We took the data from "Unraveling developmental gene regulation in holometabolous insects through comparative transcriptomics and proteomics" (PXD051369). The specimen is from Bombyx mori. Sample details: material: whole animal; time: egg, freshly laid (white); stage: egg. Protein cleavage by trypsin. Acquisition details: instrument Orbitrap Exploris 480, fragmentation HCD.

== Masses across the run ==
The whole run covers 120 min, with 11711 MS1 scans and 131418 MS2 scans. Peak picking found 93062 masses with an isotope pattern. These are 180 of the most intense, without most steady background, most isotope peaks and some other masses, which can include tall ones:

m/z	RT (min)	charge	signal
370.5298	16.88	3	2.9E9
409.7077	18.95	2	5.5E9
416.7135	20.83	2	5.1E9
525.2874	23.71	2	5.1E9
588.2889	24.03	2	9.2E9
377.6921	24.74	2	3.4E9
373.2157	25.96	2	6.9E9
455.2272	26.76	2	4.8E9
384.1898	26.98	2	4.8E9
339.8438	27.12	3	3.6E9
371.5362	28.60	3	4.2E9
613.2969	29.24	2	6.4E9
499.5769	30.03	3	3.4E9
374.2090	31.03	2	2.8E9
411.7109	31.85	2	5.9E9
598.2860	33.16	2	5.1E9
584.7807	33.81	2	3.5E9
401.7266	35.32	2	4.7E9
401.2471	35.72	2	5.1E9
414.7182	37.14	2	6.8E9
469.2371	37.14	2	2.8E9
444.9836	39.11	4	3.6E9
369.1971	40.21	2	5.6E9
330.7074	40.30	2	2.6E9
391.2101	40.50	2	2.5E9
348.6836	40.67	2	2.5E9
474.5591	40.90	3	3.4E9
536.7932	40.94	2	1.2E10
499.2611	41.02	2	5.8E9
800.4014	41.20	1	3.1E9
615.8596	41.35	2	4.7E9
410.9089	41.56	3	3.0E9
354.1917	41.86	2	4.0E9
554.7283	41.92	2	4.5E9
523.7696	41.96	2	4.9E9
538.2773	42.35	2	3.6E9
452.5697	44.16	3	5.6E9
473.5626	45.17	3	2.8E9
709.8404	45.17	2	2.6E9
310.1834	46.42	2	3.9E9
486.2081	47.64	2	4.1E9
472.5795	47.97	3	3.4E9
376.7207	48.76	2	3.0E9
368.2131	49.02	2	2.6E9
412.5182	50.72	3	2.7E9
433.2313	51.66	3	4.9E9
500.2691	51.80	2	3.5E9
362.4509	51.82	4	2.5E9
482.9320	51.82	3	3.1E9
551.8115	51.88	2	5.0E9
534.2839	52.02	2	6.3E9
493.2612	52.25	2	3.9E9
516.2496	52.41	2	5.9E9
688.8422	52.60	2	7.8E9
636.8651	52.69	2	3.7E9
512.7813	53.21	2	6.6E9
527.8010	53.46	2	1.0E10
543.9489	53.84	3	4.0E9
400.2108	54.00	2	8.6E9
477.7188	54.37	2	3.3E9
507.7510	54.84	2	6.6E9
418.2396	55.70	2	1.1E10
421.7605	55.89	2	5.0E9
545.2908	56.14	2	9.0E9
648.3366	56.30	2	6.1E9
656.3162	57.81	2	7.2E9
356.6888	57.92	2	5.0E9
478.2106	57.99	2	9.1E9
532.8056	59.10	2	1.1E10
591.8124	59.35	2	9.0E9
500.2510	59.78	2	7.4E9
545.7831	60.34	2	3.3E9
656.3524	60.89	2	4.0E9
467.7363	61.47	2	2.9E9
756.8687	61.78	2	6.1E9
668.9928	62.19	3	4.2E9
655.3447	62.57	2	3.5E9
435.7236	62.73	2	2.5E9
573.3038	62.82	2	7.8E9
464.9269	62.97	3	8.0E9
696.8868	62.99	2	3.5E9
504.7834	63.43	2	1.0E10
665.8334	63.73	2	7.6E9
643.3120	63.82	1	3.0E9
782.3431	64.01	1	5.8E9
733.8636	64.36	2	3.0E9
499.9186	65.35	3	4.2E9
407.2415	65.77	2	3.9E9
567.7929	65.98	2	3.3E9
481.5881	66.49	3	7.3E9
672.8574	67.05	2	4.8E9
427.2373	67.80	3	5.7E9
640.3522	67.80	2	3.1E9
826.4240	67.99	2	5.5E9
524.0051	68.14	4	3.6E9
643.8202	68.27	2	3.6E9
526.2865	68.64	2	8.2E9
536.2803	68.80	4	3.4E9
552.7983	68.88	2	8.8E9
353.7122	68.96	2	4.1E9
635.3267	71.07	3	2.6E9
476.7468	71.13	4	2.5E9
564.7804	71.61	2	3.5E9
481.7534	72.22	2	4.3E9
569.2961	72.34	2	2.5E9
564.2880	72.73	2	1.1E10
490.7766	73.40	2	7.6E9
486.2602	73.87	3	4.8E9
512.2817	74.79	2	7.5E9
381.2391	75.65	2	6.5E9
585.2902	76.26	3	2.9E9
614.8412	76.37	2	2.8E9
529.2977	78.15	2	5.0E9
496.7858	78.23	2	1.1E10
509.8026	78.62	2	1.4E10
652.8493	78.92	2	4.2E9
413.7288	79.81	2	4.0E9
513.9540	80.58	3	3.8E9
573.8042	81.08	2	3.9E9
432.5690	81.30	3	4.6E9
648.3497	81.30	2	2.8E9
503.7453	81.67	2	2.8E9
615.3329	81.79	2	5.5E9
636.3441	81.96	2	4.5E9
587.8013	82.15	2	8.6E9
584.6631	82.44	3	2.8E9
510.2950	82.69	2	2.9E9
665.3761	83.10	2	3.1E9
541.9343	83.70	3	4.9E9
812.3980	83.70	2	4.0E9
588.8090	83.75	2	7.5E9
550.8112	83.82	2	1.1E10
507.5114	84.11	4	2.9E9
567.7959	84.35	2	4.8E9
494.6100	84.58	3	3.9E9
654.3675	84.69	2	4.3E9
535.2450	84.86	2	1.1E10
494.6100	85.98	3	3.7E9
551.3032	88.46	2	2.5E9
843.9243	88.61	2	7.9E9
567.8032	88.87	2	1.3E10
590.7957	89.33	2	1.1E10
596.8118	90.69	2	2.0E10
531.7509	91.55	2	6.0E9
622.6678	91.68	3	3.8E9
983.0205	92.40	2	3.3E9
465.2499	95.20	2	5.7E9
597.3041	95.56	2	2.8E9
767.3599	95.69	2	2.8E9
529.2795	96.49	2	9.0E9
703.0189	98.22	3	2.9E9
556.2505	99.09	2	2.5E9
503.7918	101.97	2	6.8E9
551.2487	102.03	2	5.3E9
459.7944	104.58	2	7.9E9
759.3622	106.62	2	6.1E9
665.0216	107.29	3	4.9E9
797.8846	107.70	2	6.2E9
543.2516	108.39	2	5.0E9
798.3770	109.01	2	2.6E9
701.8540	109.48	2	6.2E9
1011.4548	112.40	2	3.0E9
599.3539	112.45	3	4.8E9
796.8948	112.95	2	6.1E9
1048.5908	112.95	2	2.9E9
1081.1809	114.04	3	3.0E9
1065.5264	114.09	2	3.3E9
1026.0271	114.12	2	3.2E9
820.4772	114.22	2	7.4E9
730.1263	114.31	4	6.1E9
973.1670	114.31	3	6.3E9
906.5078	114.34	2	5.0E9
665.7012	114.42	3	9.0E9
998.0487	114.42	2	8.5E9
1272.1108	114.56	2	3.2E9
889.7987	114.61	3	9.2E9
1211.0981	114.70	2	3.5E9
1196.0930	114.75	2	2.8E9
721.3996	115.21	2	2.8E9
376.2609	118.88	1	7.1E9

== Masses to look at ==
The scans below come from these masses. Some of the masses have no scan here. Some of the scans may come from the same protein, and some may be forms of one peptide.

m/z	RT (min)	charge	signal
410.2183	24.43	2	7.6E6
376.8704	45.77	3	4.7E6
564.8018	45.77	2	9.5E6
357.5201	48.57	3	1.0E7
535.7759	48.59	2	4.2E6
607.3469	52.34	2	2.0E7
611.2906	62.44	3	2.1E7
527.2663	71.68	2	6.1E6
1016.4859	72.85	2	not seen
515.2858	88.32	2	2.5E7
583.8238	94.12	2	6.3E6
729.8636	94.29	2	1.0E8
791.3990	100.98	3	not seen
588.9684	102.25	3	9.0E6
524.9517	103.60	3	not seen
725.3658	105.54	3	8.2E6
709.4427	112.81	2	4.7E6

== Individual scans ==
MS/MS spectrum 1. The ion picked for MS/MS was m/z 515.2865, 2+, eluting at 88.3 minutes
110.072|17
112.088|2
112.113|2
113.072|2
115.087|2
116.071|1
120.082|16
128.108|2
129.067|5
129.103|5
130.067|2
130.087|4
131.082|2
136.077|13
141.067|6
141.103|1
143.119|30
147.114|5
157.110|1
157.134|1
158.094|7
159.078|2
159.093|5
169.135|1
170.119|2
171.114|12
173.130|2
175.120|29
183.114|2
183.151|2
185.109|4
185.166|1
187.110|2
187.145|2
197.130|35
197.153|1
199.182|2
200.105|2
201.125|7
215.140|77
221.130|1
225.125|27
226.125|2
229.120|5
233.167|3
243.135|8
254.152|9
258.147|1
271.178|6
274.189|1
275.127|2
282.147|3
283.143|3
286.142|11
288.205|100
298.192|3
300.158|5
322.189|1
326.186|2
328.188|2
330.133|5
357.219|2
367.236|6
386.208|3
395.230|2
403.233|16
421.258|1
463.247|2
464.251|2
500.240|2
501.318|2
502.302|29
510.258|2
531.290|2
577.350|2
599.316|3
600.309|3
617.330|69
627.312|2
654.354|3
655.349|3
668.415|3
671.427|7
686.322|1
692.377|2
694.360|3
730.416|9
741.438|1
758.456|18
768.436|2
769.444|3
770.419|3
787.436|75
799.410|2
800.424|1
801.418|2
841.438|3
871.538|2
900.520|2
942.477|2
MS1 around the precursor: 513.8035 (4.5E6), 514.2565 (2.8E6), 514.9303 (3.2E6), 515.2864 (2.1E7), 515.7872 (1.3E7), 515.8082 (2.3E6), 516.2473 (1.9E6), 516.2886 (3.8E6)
Candidate peptides:
  ELGLDVDLR 0.99
Peak labels: 112.088 is imm(R-NH3); 143.119 is int LG-CO; 157.110 is y1-H2O; 158.094 is y1-NH3; 171.114 is int LG; 175.120 is y1; 201.125 is int LD-CO; 215.140 is a2; 225.125 is b2-H2O; 229.120 is int LD; 243.135 is b2; 271.178 is y2-NH3; 282.147 is b3-H2O; 286.142 is int GLD; 288.205 is y2; 300.158 is b3; 328.188 is int LDV; 330.133 is int DVD; 386.208 is y3-NH3; 395.230 is b4-H2O; 403.233 is y3; 502.302 is y4; 510.258 is b5-H2O; 599.316 is y5-H2O; 617.330 is y5; 730.416 is y6; 787.436 is y7; 900.520 is y8

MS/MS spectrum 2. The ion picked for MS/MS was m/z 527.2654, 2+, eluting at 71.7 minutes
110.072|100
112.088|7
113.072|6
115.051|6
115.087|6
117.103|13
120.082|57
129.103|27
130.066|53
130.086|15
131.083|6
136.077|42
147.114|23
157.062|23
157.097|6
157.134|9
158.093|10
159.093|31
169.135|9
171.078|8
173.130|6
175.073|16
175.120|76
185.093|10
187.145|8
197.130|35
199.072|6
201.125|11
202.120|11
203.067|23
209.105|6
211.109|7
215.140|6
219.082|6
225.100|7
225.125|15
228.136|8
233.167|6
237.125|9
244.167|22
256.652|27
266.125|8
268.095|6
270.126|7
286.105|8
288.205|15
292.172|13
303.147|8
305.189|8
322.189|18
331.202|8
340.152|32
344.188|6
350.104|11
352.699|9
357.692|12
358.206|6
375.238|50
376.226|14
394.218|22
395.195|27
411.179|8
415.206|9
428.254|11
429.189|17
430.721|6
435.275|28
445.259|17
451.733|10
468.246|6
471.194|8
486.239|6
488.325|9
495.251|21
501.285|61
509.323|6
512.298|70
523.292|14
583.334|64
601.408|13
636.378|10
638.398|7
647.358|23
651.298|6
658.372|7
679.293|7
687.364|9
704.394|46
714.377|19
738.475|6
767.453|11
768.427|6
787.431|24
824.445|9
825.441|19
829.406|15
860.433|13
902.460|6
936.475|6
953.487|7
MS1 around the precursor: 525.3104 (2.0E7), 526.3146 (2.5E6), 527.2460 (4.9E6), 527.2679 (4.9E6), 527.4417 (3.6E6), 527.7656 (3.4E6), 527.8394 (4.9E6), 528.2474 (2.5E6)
Candidate peptides:
  (-17.03)-QLDMAHSLR 0.99
Peak labels: 110.072 is imm(H); 112.088 is imm(R-NH3); 158.093 is y1-NH3; 175.120 is y1; 197.130 is a2; 225.125 is b2; 256.652 is y4^2+; 288.205 is y2; 292.172 is y5^2+; 340.152 is b3; 357.692 is y6^2+; 375.238 is y3; 415.206 is y7^2+; 471.194 is b4; 512.298 is y4; 583.334 is y5; 651.298 is a6; 679.293 is b6; 714.377 is y6; 829.406 is y7

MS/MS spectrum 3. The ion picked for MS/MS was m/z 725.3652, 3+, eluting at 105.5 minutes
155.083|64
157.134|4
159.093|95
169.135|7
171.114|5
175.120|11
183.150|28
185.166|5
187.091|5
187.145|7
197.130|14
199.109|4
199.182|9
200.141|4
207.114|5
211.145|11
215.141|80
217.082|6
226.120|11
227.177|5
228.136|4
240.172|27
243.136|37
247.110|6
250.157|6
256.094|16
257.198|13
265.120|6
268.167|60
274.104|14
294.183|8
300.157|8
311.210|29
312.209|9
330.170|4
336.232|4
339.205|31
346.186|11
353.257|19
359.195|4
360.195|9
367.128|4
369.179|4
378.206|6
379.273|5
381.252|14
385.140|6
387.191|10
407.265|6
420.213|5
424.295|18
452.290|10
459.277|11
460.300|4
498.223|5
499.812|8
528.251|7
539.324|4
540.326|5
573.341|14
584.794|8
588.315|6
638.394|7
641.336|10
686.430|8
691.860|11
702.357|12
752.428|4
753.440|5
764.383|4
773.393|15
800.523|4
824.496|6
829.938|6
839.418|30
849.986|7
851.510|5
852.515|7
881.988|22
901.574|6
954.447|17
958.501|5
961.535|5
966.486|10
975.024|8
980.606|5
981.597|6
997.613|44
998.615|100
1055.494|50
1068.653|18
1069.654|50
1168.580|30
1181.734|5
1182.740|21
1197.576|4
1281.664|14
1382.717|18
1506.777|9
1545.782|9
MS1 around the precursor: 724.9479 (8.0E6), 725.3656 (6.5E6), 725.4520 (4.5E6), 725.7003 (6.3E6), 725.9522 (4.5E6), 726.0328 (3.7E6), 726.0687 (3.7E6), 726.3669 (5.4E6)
Candidate peptides:
  LEGSELYTLITDHNELGGGR 0.99
Peak labels: 175.120 is y1; 215.141 is a2; 228.136 is int LGG; 243.136 is b2; 256.094 is int EGS-H2O; 274.104 is int EGS; 300.157 is b3; 330.170 is int SEL; 346.186 is y4; 359.195 is a4; 360.195 is int LYT-H2O; 369.179 is b4-H2O; 378.206 is int LYT; 387.191 is b4; 420.213 is y8^2+; 498.223 is b5-H2O; 528.251 is y10^2+; 584.794 is y11^2+; 588.315 is y6; 641.336 is y12^2+; 691.860 is y13^2+; 702.357 is y7; 764.383 is y14-H2O^2+; 773.393 is y14^2+; 829.938 is y15^2+; 839.418 is y8; 954.447 is y9; 966.486 is y18^2+; 1055.494 is y10; 1168.580 is y11; 1281.664 is y12; 1382.717 is y13; 1545.782 is y14
Likely co-fragmented peptide: GPIIAPTLINVNVK, charge 2, m/z 724.95; its peaks: 155.083 is b2; 268.167 is b3; 381.252 is b4; 452.290 is b5; 573.341 is y5; 686.430 is y6; 997.613 is y9; 1068.653 is y10; 1181.734 is y11

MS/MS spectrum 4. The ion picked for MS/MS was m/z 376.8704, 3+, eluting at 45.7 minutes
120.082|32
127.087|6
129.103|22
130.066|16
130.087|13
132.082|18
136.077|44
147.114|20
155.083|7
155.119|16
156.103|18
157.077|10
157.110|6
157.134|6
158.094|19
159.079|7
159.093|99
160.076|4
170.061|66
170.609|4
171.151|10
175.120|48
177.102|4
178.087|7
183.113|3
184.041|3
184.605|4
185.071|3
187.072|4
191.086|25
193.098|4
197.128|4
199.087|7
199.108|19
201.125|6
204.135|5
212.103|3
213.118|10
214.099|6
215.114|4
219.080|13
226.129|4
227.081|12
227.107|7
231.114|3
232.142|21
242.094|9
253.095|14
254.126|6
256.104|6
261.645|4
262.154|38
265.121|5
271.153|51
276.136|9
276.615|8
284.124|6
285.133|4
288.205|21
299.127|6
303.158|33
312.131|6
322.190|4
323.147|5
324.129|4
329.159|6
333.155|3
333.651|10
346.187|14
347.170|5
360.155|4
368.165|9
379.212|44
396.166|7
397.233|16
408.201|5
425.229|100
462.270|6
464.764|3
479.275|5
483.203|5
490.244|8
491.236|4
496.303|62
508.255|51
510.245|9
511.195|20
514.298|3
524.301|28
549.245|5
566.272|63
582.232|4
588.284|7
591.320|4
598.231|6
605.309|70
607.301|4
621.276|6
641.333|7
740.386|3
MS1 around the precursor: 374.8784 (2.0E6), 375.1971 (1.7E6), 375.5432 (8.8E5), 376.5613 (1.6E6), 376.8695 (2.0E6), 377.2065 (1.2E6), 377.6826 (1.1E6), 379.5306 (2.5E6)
Candidate peptides:
  RNPGVPEGFR 0.99
Peak labels: 120.082 is imm(F); 157.110 is y1-H2O; 158.094 is y1-NH3; 175.120 is y1; 184.605 is b3^2+; 213.118 is b4^2+; 254.126 is b2-NH3; 271.153 is b2; 284.124 is int PEG; 303.158 is y5^2+; 322.190 is y2; 379.212 is y3; 397.233 is a4; 408.201 is b4-NH3; 425.229 is b4; 490.244 is y4-H2O; 496.303 is a5; 508.255 is y4; 524.301 is b5; 588.284 is y5-NH3; 605.309 is y5

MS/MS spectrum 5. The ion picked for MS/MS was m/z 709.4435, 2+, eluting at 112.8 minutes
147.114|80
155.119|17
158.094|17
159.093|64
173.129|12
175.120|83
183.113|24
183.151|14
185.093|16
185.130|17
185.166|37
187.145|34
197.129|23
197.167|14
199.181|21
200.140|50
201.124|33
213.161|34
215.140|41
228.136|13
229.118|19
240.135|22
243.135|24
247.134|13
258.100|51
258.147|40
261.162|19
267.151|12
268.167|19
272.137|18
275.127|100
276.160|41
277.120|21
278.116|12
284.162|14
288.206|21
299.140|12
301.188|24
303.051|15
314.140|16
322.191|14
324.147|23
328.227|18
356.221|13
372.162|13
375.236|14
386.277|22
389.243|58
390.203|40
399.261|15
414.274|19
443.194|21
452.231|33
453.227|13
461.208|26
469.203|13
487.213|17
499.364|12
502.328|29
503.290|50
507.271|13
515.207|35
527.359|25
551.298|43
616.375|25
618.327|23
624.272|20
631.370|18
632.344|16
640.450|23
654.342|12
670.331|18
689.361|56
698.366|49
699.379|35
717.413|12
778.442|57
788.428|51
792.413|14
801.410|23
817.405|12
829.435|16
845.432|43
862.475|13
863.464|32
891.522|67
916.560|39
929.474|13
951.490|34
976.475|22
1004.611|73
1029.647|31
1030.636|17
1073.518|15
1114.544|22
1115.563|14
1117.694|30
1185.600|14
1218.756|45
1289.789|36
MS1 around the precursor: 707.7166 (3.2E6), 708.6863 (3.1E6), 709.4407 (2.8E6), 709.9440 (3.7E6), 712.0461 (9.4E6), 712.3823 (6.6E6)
Candidate peptides:
  KATILIFEILEK 0.99
Peak labels: 147.114 is y1; 183.113 is b2-NH3; 200.140 is b2; 258.147 is y2-H2O; 276.160 is y2; 284.162 is b3-NH3; 301.188 is b3; 328.227 is int TIL; 356.221 is int EIL; 386.277 is a4; 389.243 is y3; 390.203 is int IFE; 399.261 is int ATIL; 414.274 is b4; 499.364 is a5; 502.328 is y4; 503.290 is int LIFE; 527.359 is b5; 631.370 is y5; 640.450 is b6; 778.442 is y6; 891.522 is y7; 916.560 is b8; 1004.611 is y8; 1029.647 is b9; 1117.694 is y9; 1218.756 is y10; 1289.789 is y11

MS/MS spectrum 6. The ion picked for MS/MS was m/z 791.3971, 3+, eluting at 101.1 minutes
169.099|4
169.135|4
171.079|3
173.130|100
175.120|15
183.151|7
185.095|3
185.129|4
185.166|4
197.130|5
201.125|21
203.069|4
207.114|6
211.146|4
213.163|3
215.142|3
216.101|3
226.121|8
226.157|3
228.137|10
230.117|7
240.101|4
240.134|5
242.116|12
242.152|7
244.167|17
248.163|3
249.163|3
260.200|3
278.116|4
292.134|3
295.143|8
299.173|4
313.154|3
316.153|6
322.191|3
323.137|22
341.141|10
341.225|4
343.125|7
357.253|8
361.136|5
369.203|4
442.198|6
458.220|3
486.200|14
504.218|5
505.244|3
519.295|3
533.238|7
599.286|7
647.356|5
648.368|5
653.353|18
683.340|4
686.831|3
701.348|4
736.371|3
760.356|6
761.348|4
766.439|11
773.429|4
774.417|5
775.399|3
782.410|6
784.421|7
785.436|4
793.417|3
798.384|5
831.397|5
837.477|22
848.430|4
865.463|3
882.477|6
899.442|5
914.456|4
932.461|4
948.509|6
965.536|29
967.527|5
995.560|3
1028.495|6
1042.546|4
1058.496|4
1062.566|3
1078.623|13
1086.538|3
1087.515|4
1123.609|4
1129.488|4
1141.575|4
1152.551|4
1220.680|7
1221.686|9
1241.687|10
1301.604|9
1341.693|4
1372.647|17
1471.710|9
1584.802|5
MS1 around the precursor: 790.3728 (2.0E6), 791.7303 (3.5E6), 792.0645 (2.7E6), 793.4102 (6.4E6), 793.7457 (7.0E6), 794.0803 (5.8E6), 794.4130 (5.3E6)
Candidate peptides:
  TVDSGTVQLVAC(+57.02)IEDHQFQPK 0.99
Peak labels: 173.130 is a2; 201.125 is b2; 226.157 is y2-H2O; 244.167 is y2; 316.153 is b3; 361.136 is int DSGT; 442.198 is b5-H2O; 519.295 is y4; 647.356 is y5; 686.831 is y11^2+; 736.371 is y12^2+; 784.421 is y6; 848.430 is y14-NH3^2+; 899.442 is y7; 1028.495 is y8; 1086.538 is y19^2+; 1141.575 is y9; 1301.604 is y10; 1372.647 is y11; 1471.710 is y12; 1584.802 is y13
Likely co-fragmented peptide: M(+15.99)RDMPIATM(+15.99)APGALSFYQPLK, charge 3, m/z 790.73; its peaks: 260.200 is y2; 357.253 is y3; 760.356 is b6; 831.397 is b7; 882.477 is y7; 995.560 is y8; 1220.680 is y11

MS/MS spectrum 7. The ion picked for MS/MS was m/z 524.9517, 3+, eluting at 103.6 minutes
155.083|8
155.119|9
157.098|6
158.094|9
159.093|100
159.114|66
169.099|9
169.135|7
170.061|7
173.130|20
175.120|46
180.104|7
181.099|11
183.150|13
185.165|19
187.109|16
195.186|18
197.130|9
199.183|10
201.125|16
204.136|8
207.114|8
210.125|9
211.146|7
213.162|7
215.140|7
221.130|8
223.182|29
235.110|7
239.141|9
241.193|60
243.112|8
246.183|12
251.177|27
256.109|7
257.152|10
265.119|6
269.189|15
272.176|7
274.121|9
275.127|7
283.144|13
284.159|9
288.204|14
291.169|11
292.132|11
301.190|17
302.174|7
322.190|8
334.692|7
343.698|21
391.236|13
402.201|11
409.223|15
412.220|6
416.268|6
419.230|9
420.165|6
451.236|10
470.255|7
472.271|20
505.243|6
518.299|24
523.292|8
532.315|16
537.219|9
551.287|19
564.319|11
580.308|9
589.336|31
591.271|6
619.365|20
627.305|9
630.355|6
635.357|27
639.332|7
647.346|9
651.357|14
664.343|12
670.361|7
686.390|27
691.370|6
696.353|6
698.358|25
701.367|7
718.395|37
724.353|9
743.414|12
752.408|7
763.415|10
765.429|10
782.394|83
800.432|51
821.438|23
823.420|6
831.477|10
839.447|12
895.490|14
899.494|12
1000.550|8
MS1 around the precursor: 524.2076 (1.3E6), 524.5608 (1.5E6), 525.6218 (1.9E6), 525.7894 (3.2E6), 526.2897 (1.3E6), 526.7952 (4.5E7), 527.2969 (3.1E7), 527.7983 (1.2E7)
Candidate peptides:
  SVWSLTVGGPATELR 0.99
Peak labels: 158.094 is y1-NH3; 159.093 is imm(W); 159.114 is a2; 169.099 is b2-H2O; 175.120 is y1; 187.109 is b2; 283.144 is int GGPA; 288.204 is y2; 302.174 is int SLT; 334.692 is y6-H2O^2+; 343.698 is y6^2+; 518.299 is y4; 589.336 is y5; 686.390 is y6; 743.414 is y7; 800.432 is y8; 899.494 is y9; 1000.550 is y10

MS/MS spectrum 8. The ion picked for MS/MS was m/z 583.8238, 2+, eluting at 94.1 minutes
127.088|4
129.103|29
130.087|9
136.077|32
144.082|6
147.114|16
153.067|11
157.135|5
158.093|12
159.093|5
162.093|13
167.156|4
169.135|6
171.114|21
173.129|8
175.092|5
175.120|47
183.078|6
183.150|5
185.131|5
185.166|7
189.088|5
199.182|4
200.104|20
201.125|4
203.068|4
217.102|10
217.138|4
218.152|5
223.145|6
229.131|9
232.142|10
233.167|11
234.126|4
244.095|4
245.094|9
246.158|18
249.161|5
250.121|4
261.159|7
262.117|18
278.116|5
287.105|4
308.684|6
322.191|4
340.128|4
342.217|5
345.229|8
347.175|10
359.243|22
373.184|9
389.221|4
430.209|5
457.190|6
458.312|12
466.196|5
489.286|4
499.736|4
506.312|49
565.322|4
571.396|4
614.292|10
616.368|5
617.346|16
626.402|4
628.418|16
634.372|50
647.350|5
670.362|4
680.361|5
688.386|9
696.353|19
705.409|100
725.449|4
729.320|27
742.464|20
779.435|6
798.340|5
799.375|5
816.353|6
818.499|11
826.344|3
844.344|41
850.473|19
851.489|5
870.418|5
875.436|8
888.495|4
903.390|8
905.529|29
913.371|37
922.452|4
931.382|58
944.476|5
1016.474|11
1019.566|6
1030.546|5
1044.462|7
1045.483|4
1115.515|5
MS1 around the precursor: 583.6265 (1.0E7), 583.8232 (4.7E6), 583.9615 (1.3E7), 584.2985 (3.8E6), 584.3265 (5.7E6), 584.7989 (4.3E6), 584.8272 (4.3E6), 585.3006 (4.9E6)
Candidate peptides:
  FNYNGLLIGR 0.99
Peak labels: 136.077 is imm(Y); 158.093 is y1-NH3; 175.120 is y1; 232.142 is y2; 234.126 is a2; 245.094 is b2-NH3; 262.117 is b2; 345.229 is y3; 458.312 is y4; 571.396 is y5; 628.418 is y6; 742.464 is y7; 888.495 is y8-NH3; 905.529 is y8; 1019.566 is y9
Likely co-fragmented peptide: DTRGPSDDSIAQFLAR, charge 3, m/z 583.63; its peaks: 246.158 is y2; 359.243 is y3; 373.184 is b3; 430.209 is b4; 506.312 is y4; 614.292 is b6; 634.372 is y5; 705.409 is y6; 729.320 is b7; 818.499 is y7; 844.344 is b8; 931.382 is b9; 1044.462 is b10

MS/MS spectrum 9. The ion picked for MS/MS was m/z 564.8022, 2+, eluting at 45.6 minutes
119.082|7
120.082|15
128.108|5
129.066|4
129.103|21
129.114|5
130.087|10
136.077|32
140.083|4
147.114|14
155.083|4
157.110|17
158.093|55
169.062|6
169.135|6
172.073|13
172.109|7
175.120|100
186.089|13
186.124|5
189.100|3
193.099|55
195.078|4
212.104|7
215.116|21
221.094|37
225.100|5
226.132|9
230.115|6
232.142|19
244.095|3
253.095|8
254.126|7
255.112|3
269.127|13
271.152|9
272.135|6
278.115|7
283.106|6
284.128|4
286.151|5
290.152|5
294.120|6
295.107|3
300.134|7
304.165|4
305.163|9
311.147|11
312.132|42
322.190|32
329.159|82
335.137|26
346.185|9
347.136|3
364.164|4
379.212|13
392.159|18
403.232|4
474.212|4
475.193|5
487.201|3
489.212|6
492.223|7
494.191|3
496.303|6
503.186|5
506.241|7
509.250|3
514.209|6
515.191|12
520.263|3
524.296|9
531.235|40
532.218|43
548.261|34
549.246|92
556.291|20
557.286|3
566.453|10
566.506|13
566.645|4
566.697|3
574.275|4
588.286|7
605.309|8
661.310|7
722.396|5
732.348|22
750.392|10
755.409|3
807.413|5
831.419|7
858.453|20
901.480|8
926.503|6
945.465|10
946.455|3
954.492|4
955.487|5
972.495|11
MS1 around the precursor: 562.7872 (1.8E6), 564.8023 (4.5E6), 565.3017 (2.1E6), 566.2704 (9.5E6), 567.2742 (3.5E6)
The same neutral mass as scan 4, in a different charge state and at about the same time. Shared peaks include scan 4's b2, b5, y1, y2, y3 and y5.
Candidate peptides:
  RNPGVPEGFR 0.99
Peak labels: 120.082 is imm(F); 129.114 is a1; 157.110 is y1-H2O; 158.093 is y1-NH3; 175.120 is y1; 254.126 is b2-NH3; 269.127 is int NPG; 271.152 is b2; 284.128 is int PEG; 305.163 is y2-NH3; 322.190 is y2; 379.212 is y3; 496.303 is a5; 524.296 is b5; 556.291 is precursor-NH3^2+; 588.286 is y5-NH3; 605.309 is y5; 722.396 is a7; 750.392 is b7; 807.413 is b8; 858.453 is y8; 954.492 is b9; 972.495 is y9

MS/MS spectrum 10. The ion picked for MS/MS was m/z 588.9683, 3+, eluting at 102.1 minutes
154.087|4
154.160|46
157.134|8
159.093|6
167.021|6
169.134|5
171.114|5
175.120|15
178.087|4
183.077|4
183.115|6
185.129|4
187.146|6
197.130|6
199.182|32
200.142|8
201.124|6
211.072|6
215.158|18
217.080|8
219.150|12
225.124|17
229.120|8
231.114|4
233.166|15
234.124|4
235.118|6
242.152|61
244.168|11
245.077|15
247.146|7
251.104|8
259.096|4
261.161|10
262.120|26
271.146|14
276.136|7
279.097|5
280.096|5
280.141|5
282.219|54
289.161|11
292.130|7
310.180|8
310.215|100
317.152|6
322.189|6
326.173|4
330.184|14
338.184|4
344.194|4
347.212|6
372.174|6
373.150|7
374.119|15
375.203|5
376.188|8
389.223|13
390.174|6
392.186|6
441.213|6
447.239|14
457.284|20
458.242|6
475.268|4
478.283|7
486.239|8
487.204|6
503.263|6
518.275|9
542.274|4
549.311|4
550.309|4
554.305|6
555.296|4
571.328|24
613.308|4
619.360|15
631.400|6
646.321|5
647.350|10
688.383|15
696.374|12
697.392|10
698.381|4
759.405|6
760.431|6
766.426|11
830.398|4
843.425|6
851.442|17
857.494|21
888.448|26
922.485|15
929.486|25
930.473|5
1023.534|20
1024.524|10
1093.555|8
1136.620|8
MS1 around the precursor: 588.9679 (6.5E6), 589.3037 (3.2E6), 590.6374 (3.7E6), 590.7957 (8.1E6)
Candidate peptides:
  AALDEELTAYVAAHYK 0.90
Peak labels: 310.180 is y2; 447.239 is y3; 503.263 is y9-H2O^2+; 518.275 is y4; 688.383 is y6; 851.442 is y7; 922.485 is y8; 1023.534 is y9; 1136.620 is y10

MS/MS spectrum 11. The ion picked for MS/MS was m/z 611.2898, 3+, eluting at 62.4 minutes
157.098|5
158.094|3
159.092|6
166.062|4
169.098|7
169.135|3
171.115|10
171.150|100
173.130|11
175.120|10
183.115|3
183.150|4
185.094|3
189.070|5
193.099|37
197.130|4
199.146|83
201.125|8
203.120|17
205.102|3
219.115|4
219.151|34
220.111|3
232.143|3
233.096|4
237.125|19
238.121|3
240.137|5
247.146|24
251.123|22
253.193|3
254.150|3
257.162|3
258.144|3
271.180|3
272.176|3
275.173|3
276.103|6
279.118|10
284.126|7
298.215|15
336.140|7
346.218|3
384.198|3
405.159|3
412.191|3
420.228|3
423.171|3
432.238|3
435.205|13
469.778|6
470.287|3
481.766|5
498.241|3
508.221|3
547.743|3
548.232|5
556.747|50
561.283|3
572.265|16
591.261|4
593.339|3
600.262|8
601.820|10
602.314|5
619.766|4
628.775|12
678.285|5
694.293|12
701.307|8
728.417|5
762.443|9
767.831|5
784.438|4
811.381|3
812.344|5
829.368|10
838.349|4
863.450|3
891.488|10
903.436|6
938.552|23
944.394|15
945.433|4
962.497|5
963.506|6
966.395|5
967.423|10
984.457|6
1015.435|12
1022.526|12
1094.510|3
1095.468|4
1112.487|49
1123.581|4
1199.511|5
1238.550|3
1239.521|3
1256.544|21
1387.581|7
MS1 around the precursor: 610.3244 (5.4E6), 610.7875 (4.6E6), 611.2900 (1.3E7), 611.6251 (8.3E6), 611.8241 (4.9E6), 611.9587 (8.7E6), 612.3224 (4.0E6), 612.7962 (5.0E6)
Candidate peptides:
  VVVFMGSPADQEHC(+57.02)QK 0.99
Peak labels: 157.098 is int SP-CO; 169.098 is int PA; 171.150 is a2; 185.094 is int SP; 189.070 is int MG; 199.146 is b2; 219.151 is int VF-CO; 247.146 is int VF; 251.123 is int FM-CO; 257.162 is y2-H2O; 258.144 is y2-NH3; 275.173 is y2; 276.103 is int MGS; 279.118 is int FM; 284.126 is int PAD; 298.215 is b3; 336.140 is int FMG; 346.218 is int VVF; 423.171 is int FMGS; 435.205 is y3; 508.221 is y8^2+; 547.743 is y9-H2O^2+; 548.232 is y9-NH3^2+; 556.747 is y9^2+; 572.265 is y4; 591.261 is y10-H2O^2+; 600.262 is y10^2+; 619.766 is y11-H2O^2+; 628.775 is y11^2+; 678.285 is int PADQEH; 694.293 is y12^2+; 701.307 is y5; 767.831 is y13^2+; 812.344 is y6-NH3; 829.368 is y6; 944.394 is y7; 1015.435 is y8; 1095.468 is y9-NH3; 1112.487 is y9; 1199.511 is y10; 1239.521 is y11-NH3; 1256.544 is y11; 1387.581 is y12
Likely co-fragmented peptide: VTMETNSSLLK, charge 2, m/z 611.82; its peaks: 201.125 is b2; 762.443 is y7; 891.488 is y8; 1022.526 is y9; 1123.581 is y10

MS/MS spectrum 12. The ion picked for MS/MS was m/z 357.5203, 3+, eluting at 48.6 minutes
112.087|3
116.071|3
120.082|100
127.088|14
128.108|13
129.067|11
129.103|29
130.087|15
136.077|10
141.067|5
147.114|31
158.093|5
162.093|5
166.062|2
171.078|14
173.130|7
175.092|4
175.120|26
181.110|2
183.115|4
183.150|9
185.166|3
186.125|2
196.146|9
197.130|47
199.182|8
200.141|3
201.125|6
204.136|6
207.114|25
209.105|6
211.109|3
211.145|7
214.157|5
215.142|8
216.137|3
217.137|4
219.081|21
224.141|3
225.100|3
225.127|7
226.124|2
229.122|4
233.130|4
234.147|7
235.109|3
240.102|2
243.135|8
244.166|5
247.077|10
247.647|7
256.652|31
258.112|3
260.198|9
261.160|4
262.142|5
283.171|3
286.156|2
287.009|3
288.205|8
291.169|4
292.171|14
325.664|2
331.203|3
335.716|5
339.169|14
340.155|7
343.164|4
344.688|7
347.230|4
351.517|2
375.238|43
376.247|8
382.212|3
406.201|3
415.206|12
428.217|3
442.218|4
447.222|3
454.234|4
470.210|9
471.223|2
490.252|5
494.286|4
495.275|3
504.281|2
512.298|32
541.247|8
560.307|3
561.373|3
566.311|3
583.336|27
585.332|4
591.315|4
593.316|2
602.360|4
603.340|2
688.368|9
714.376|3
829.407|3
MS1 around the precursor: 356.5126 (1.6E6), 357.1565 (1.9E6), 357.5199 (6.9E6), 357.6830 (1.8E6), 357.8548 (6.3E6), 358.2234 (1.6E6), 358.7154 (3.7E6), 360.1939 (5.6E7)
Relative to scan 2, this peptide measures about 17.02 Da heavier. Shared peaks include that scan's y3, y4, y4^2+, y5, y5^2+, y6, y7 and y7^2+.
Candidate peptides:
  QLDMAHSLR 0.99
Peak labels: 112.087 is imm(R-NH3); 158.093 is y1-NH3; 175.120 is y1; 214.157 is a2; 224.141 is b2-H2O; 225.127 is b2-NH3; 247.647 is y4-H2O^2+; 256.652 is y4^2+; 288.205 is y2; 292.171 is y5^2+; 339.169 is b3-H2O; 340.155 is b3-NH3; 351.517 is precursor-H2O^3+; 375.238 is y3; 406.201 is y7-H2O^2+; 415.206 is y7^2+; 470.210 is b4-H2O; 494.286 is y4-H2O; 495.275 is y4-NH3; 512.298 is y4; 541.247 is b5-H2O; 566.311 is y5-NH3; 583.336 is y5; 714.376 is y6; 829.407 is y7

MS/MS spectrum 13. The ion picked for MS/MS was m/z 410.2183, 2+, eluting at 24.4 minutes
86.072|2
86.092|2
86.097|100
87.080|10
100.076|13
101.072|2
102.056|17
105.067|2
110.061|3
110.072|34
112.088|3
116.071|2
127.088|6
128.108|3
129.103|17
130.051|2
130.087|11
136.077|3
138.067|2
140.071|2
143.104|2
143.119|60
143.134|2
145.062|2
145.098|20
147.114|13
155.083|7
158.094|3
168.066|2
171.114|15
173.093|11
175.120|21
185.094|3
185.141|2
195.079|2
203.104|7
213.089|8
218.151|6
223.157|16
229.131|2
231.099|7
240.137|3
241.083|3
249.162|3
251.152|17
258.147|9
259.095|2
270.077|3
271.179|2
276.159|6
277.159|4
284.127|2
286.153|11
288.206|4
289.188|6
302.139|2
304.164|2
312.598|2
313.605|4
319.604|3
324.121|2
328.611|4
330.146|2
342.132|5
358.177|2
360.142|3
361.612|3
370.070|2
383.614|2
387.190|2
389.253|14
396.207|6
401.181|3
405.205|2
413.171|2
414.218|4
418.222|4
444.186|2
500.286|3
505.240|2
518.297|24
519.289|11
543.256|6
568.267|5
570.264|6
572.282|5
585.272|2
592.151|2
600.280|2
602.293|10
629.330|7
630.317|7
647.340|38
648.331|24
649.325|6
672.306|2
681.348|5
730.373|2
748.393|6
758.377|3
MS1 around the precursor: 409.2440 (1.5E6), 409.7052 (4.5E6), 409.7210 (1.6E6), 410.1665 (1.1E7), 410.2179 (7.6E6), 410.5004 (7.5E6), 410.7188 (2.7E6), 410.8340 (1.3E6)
Candidate peptides:
  ATEETLR 0.99
Peak labels: 86.097 is imm(L/I); 102.056 is imm(E); 112.088 is imm(R-NH3); 145.098 is a2; 155.083 is b2-H2O; 158.094 is y1-NH3; 173.093 is b2; 175.120 is y1; 271.179 is y2-NH3; 284.127 is b3-H2O; 288.206 is y2; 302.139 is b3; 342.132 is int TEE-H2O; 360.142 is int TEE; 389.253 is y3; 413.171 is b4-H2O; 500.286 is y4-H2O; 518.297 is y4; 629.330 is y5-H2O; 630.317 is y5-NH3; 647.340 is y5; 730.373 is y6-H2O; 748.393 is y6

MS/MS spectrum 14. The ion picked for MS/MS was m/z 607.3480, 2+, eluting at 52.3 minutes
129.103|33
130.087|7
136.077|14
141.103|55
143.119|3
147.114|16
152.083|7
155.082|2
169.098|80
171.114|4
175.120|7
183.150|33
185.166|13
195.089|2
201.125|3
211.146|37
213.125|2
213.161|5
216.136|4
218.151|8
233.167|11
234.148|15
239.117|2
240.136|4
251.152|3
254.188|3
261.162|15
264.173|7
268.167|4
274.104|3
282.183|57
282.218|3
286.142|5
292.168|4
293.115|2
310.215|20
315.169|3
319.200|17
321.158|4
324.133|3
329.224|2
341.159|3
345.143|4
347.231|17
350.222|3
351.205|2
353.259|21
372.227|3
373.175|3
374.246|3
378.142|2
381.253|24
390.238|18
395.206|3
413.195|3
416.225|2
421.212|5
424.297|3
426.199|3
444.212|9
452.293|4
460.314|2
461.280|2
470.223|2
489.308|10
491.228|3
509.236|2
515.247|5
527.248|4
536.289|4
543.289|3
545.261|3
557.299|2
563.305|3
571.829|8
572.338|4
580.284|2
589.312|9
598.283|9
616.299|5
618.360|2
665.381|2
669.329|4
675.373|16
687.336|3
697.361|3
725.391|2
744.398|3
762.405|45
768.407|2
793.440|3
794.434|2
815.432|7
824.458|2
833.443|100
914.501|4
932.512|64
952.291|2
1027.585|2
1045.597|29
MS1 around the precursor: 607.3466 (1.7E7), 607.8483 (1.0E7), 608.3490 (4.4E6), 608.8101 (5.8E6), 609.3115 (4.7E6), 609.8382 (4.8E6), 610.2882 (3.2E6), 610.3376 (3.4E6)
Candidate peptides:
  APLVASGEVATAK 0.99
Peak labels: 129.103 is y1-H2O; 130.087 is y1-NH3; 141.103 is a2; 143.119 is int VA-CO; 147.114 is y1; 169.098 is b2; 171.114 is int VA; 183.150 is int PL-CO; 185.166 is int LV-CO; 201.125 is y2-NH3; 211.146 is int PL; 213.161 is int LV; 218.151 is y2; 254.188 is a3; 264.173 is b3-H2O; 274.104 is int SGE; 282.183 is b3; 286.142 is int GEV; 310.215 is int PLV; 315.169 is int VASG; 319.200 is y3; 345.143 is int ASGE; 353.259 is a4; 372.227 is y4-H2O; 373.175 is int SGEV; 381.253 is b4; 390.238 is y4; 424.297 is a5; 452.293 is b5; 489.308 is y5; 571.829 is y12^2+; 675.373 is y7; 725.391 is b8; 744.398 is y8-H2O; 762.405 is y8; 815.432 is y9-H2O; 824.458 is b9; 833.443 is y9; 914.501 is y10-H2O; 932.512 is y10; 1027.585 is y11-H2O; 1045.597 is y11

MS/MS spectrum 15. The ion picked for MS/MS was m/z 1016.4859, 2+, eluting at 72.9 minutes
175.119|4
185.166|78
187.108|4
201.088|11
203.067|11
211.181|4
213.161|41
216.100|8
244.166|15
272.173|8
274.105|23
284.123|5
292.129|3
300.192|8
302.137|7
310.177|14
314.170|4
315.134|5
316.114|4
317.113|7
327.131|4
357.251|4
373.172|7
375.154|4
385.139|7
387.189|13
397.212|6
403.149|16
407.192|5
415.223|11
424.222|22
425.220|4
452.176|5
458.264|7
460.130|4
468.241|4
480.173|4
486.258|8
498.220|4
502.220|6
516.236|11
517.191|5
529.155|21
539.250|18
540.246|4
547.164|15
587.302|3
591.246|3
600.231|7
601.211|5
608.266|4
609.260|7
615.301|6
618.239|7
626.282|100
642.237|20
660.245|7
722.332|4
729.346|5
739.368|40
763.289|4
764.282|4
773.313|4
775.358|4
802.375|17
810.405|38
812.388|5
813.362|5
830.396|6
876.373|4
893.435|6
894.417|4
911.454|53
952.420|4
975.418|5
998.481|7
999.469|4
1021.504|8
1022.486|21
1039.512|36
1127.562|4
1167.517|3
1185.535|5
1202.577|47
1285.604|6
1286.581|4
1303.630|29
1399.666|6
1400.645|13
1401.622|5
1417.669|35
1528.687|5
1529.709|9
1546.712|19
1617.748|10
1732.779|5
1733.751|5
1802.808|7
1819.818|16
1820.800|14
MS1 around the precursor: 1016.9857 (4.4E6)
Candidate peptides:
  LVSDAENTYQTAISDNYK 0.99
Peak labels: 185.166 is a2; 187.108 is int VS; 201.088 is int AE; 203.067 is int SD; 213.161 is b2; 216.100 is int NT; 274.105 is int SDA; 292.129 is int YQ; 300.192 is b3; 302.137 is int VSD; 310.177 is y2; 315.134 is int AEN; 316.114 is int DAE; 317.113 is int SDN; 373.172 is int VSDA; 387.189 is int AISD; 397.212 is b4-H2O; 403.149 is int SDAE; 407.192 is y3-NH3; 415.223 is b4; 424.222 is y3; 458.264 is a5; 480.173 is int SDNY; 486.258 is b5; 539.250 is y4; 608.266 is y5-H2O; 609.260 is y5-NH3; 615.301 is b6; 626.282 is y5; 729.346 is b7; 739.368 is y6; 810.405 is y7; 812.388 is b8-H2O; 813.362 is b8-NH3; 830.396 is b8; 893.435 is y8-H2O; 911.454 is y8; 1021.504 is y9-H2O; 1022.486 is y9-NH3; 1039.512 is y9; 1202.577 is y10; 1285.604 is y11-H2O; 1303.630 is y11; 1399.666 is y12-H2O; 1400.645 is y12-NH3; 1417.669 is y12; 1546.712 is y13; 1617.748 is y14; 1732.779 is y15; 1819.818 is y16

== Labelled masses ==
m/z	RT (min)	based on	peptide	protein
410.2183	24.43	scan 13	ATEETLR	Phosphoribosylaminoimidazole carboxylase (Q1HQ66)
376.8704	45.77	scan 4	RNPGVPEGFR	Phosphoribosylaminoimidazole carboxylase (Q1HQ66)
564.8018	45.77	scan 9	RNPGVPEGFR	Phosphoribosylaminoimidazole carboxylase (Q1HQ66)
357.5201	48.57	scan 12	QLDMAHSLR	Phosphoribosylaminoimidazole carboxylase (Q1HQ66)
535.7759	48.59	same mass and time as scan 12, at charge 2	QLDMAHSLR	Phosphoribosylaminoimidazole carboxylase (Q1HQ66)
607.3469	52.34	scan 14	APLVASGEVATAK	F-actin-capping protein subunit alpha (A0A8R2ALE2)
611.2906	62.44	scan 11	VVVFMGSPADQEHC(+57.02)QK	Phosphoribosylaminoimidazole carboxylase (Q1HQ66)
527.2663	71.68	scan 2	(-17.03)-QLDMAHSLR	Phosphoribosylaminoimidazole carboxylase (Q1HQ66)
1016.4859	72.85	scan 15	LVSDAENTYQTAISDNYK	F-actin-capping protein subunit alpha (A0A8R2ALE2)
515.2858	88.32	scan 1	ELGLDVDLR	Phosphoribosylaminoimidazole carboxylase (Q1HQ66)
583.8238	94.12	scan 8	FNYNGLLIGR	Phosphoribosylaminoimidazole carboxylase (Q1HQ66)
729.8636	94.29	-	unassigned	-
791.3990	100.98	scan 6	TVDSGTVQLVAC(+57.02)IEDHQFQPK	F-actin-capping protein subunit alpha (A0A8R2ALE2)
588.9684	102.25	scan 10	AALDEELTAYVAAHYK	F-actin-capping protein subunit alpha (A0A8R2ALE2)
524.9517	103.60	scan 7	SVWSLTVGGPATELR	F-actin-capping protein subunit alpha (A0A8R2ALE2)
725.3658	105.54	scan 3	LEGSELYTLITDHNELGGGR	F-actin-capping protein subunit alpha (A0A8R2ALE2)
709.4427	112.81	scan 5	KATILIFEILEK	Phosphoribosylaminoimidazole carboxylase (Q1HQ66)

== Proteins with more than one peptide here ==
- Scans 1, 2, 4, 5, 8, 9, 11, 12 and 13: 7 peptides of Phosphoribosylaminoimidazole carboxylase (732910, Q1HQ66). These scans cover residues 114-123, 153-162, 170-181, 269-284, 291-299, 306-312 and 406-414 of its 425 residues.
- Scans 3, 6, 7, 10, 14 and 15: 6 peptides of F-actin-capping protein subunit alpha (101738938, A0A8R2ALE2). These scans cover residues 68-87, 123-138, 148-168, 177-191, 216-228 and 233-250 of its 288 residues.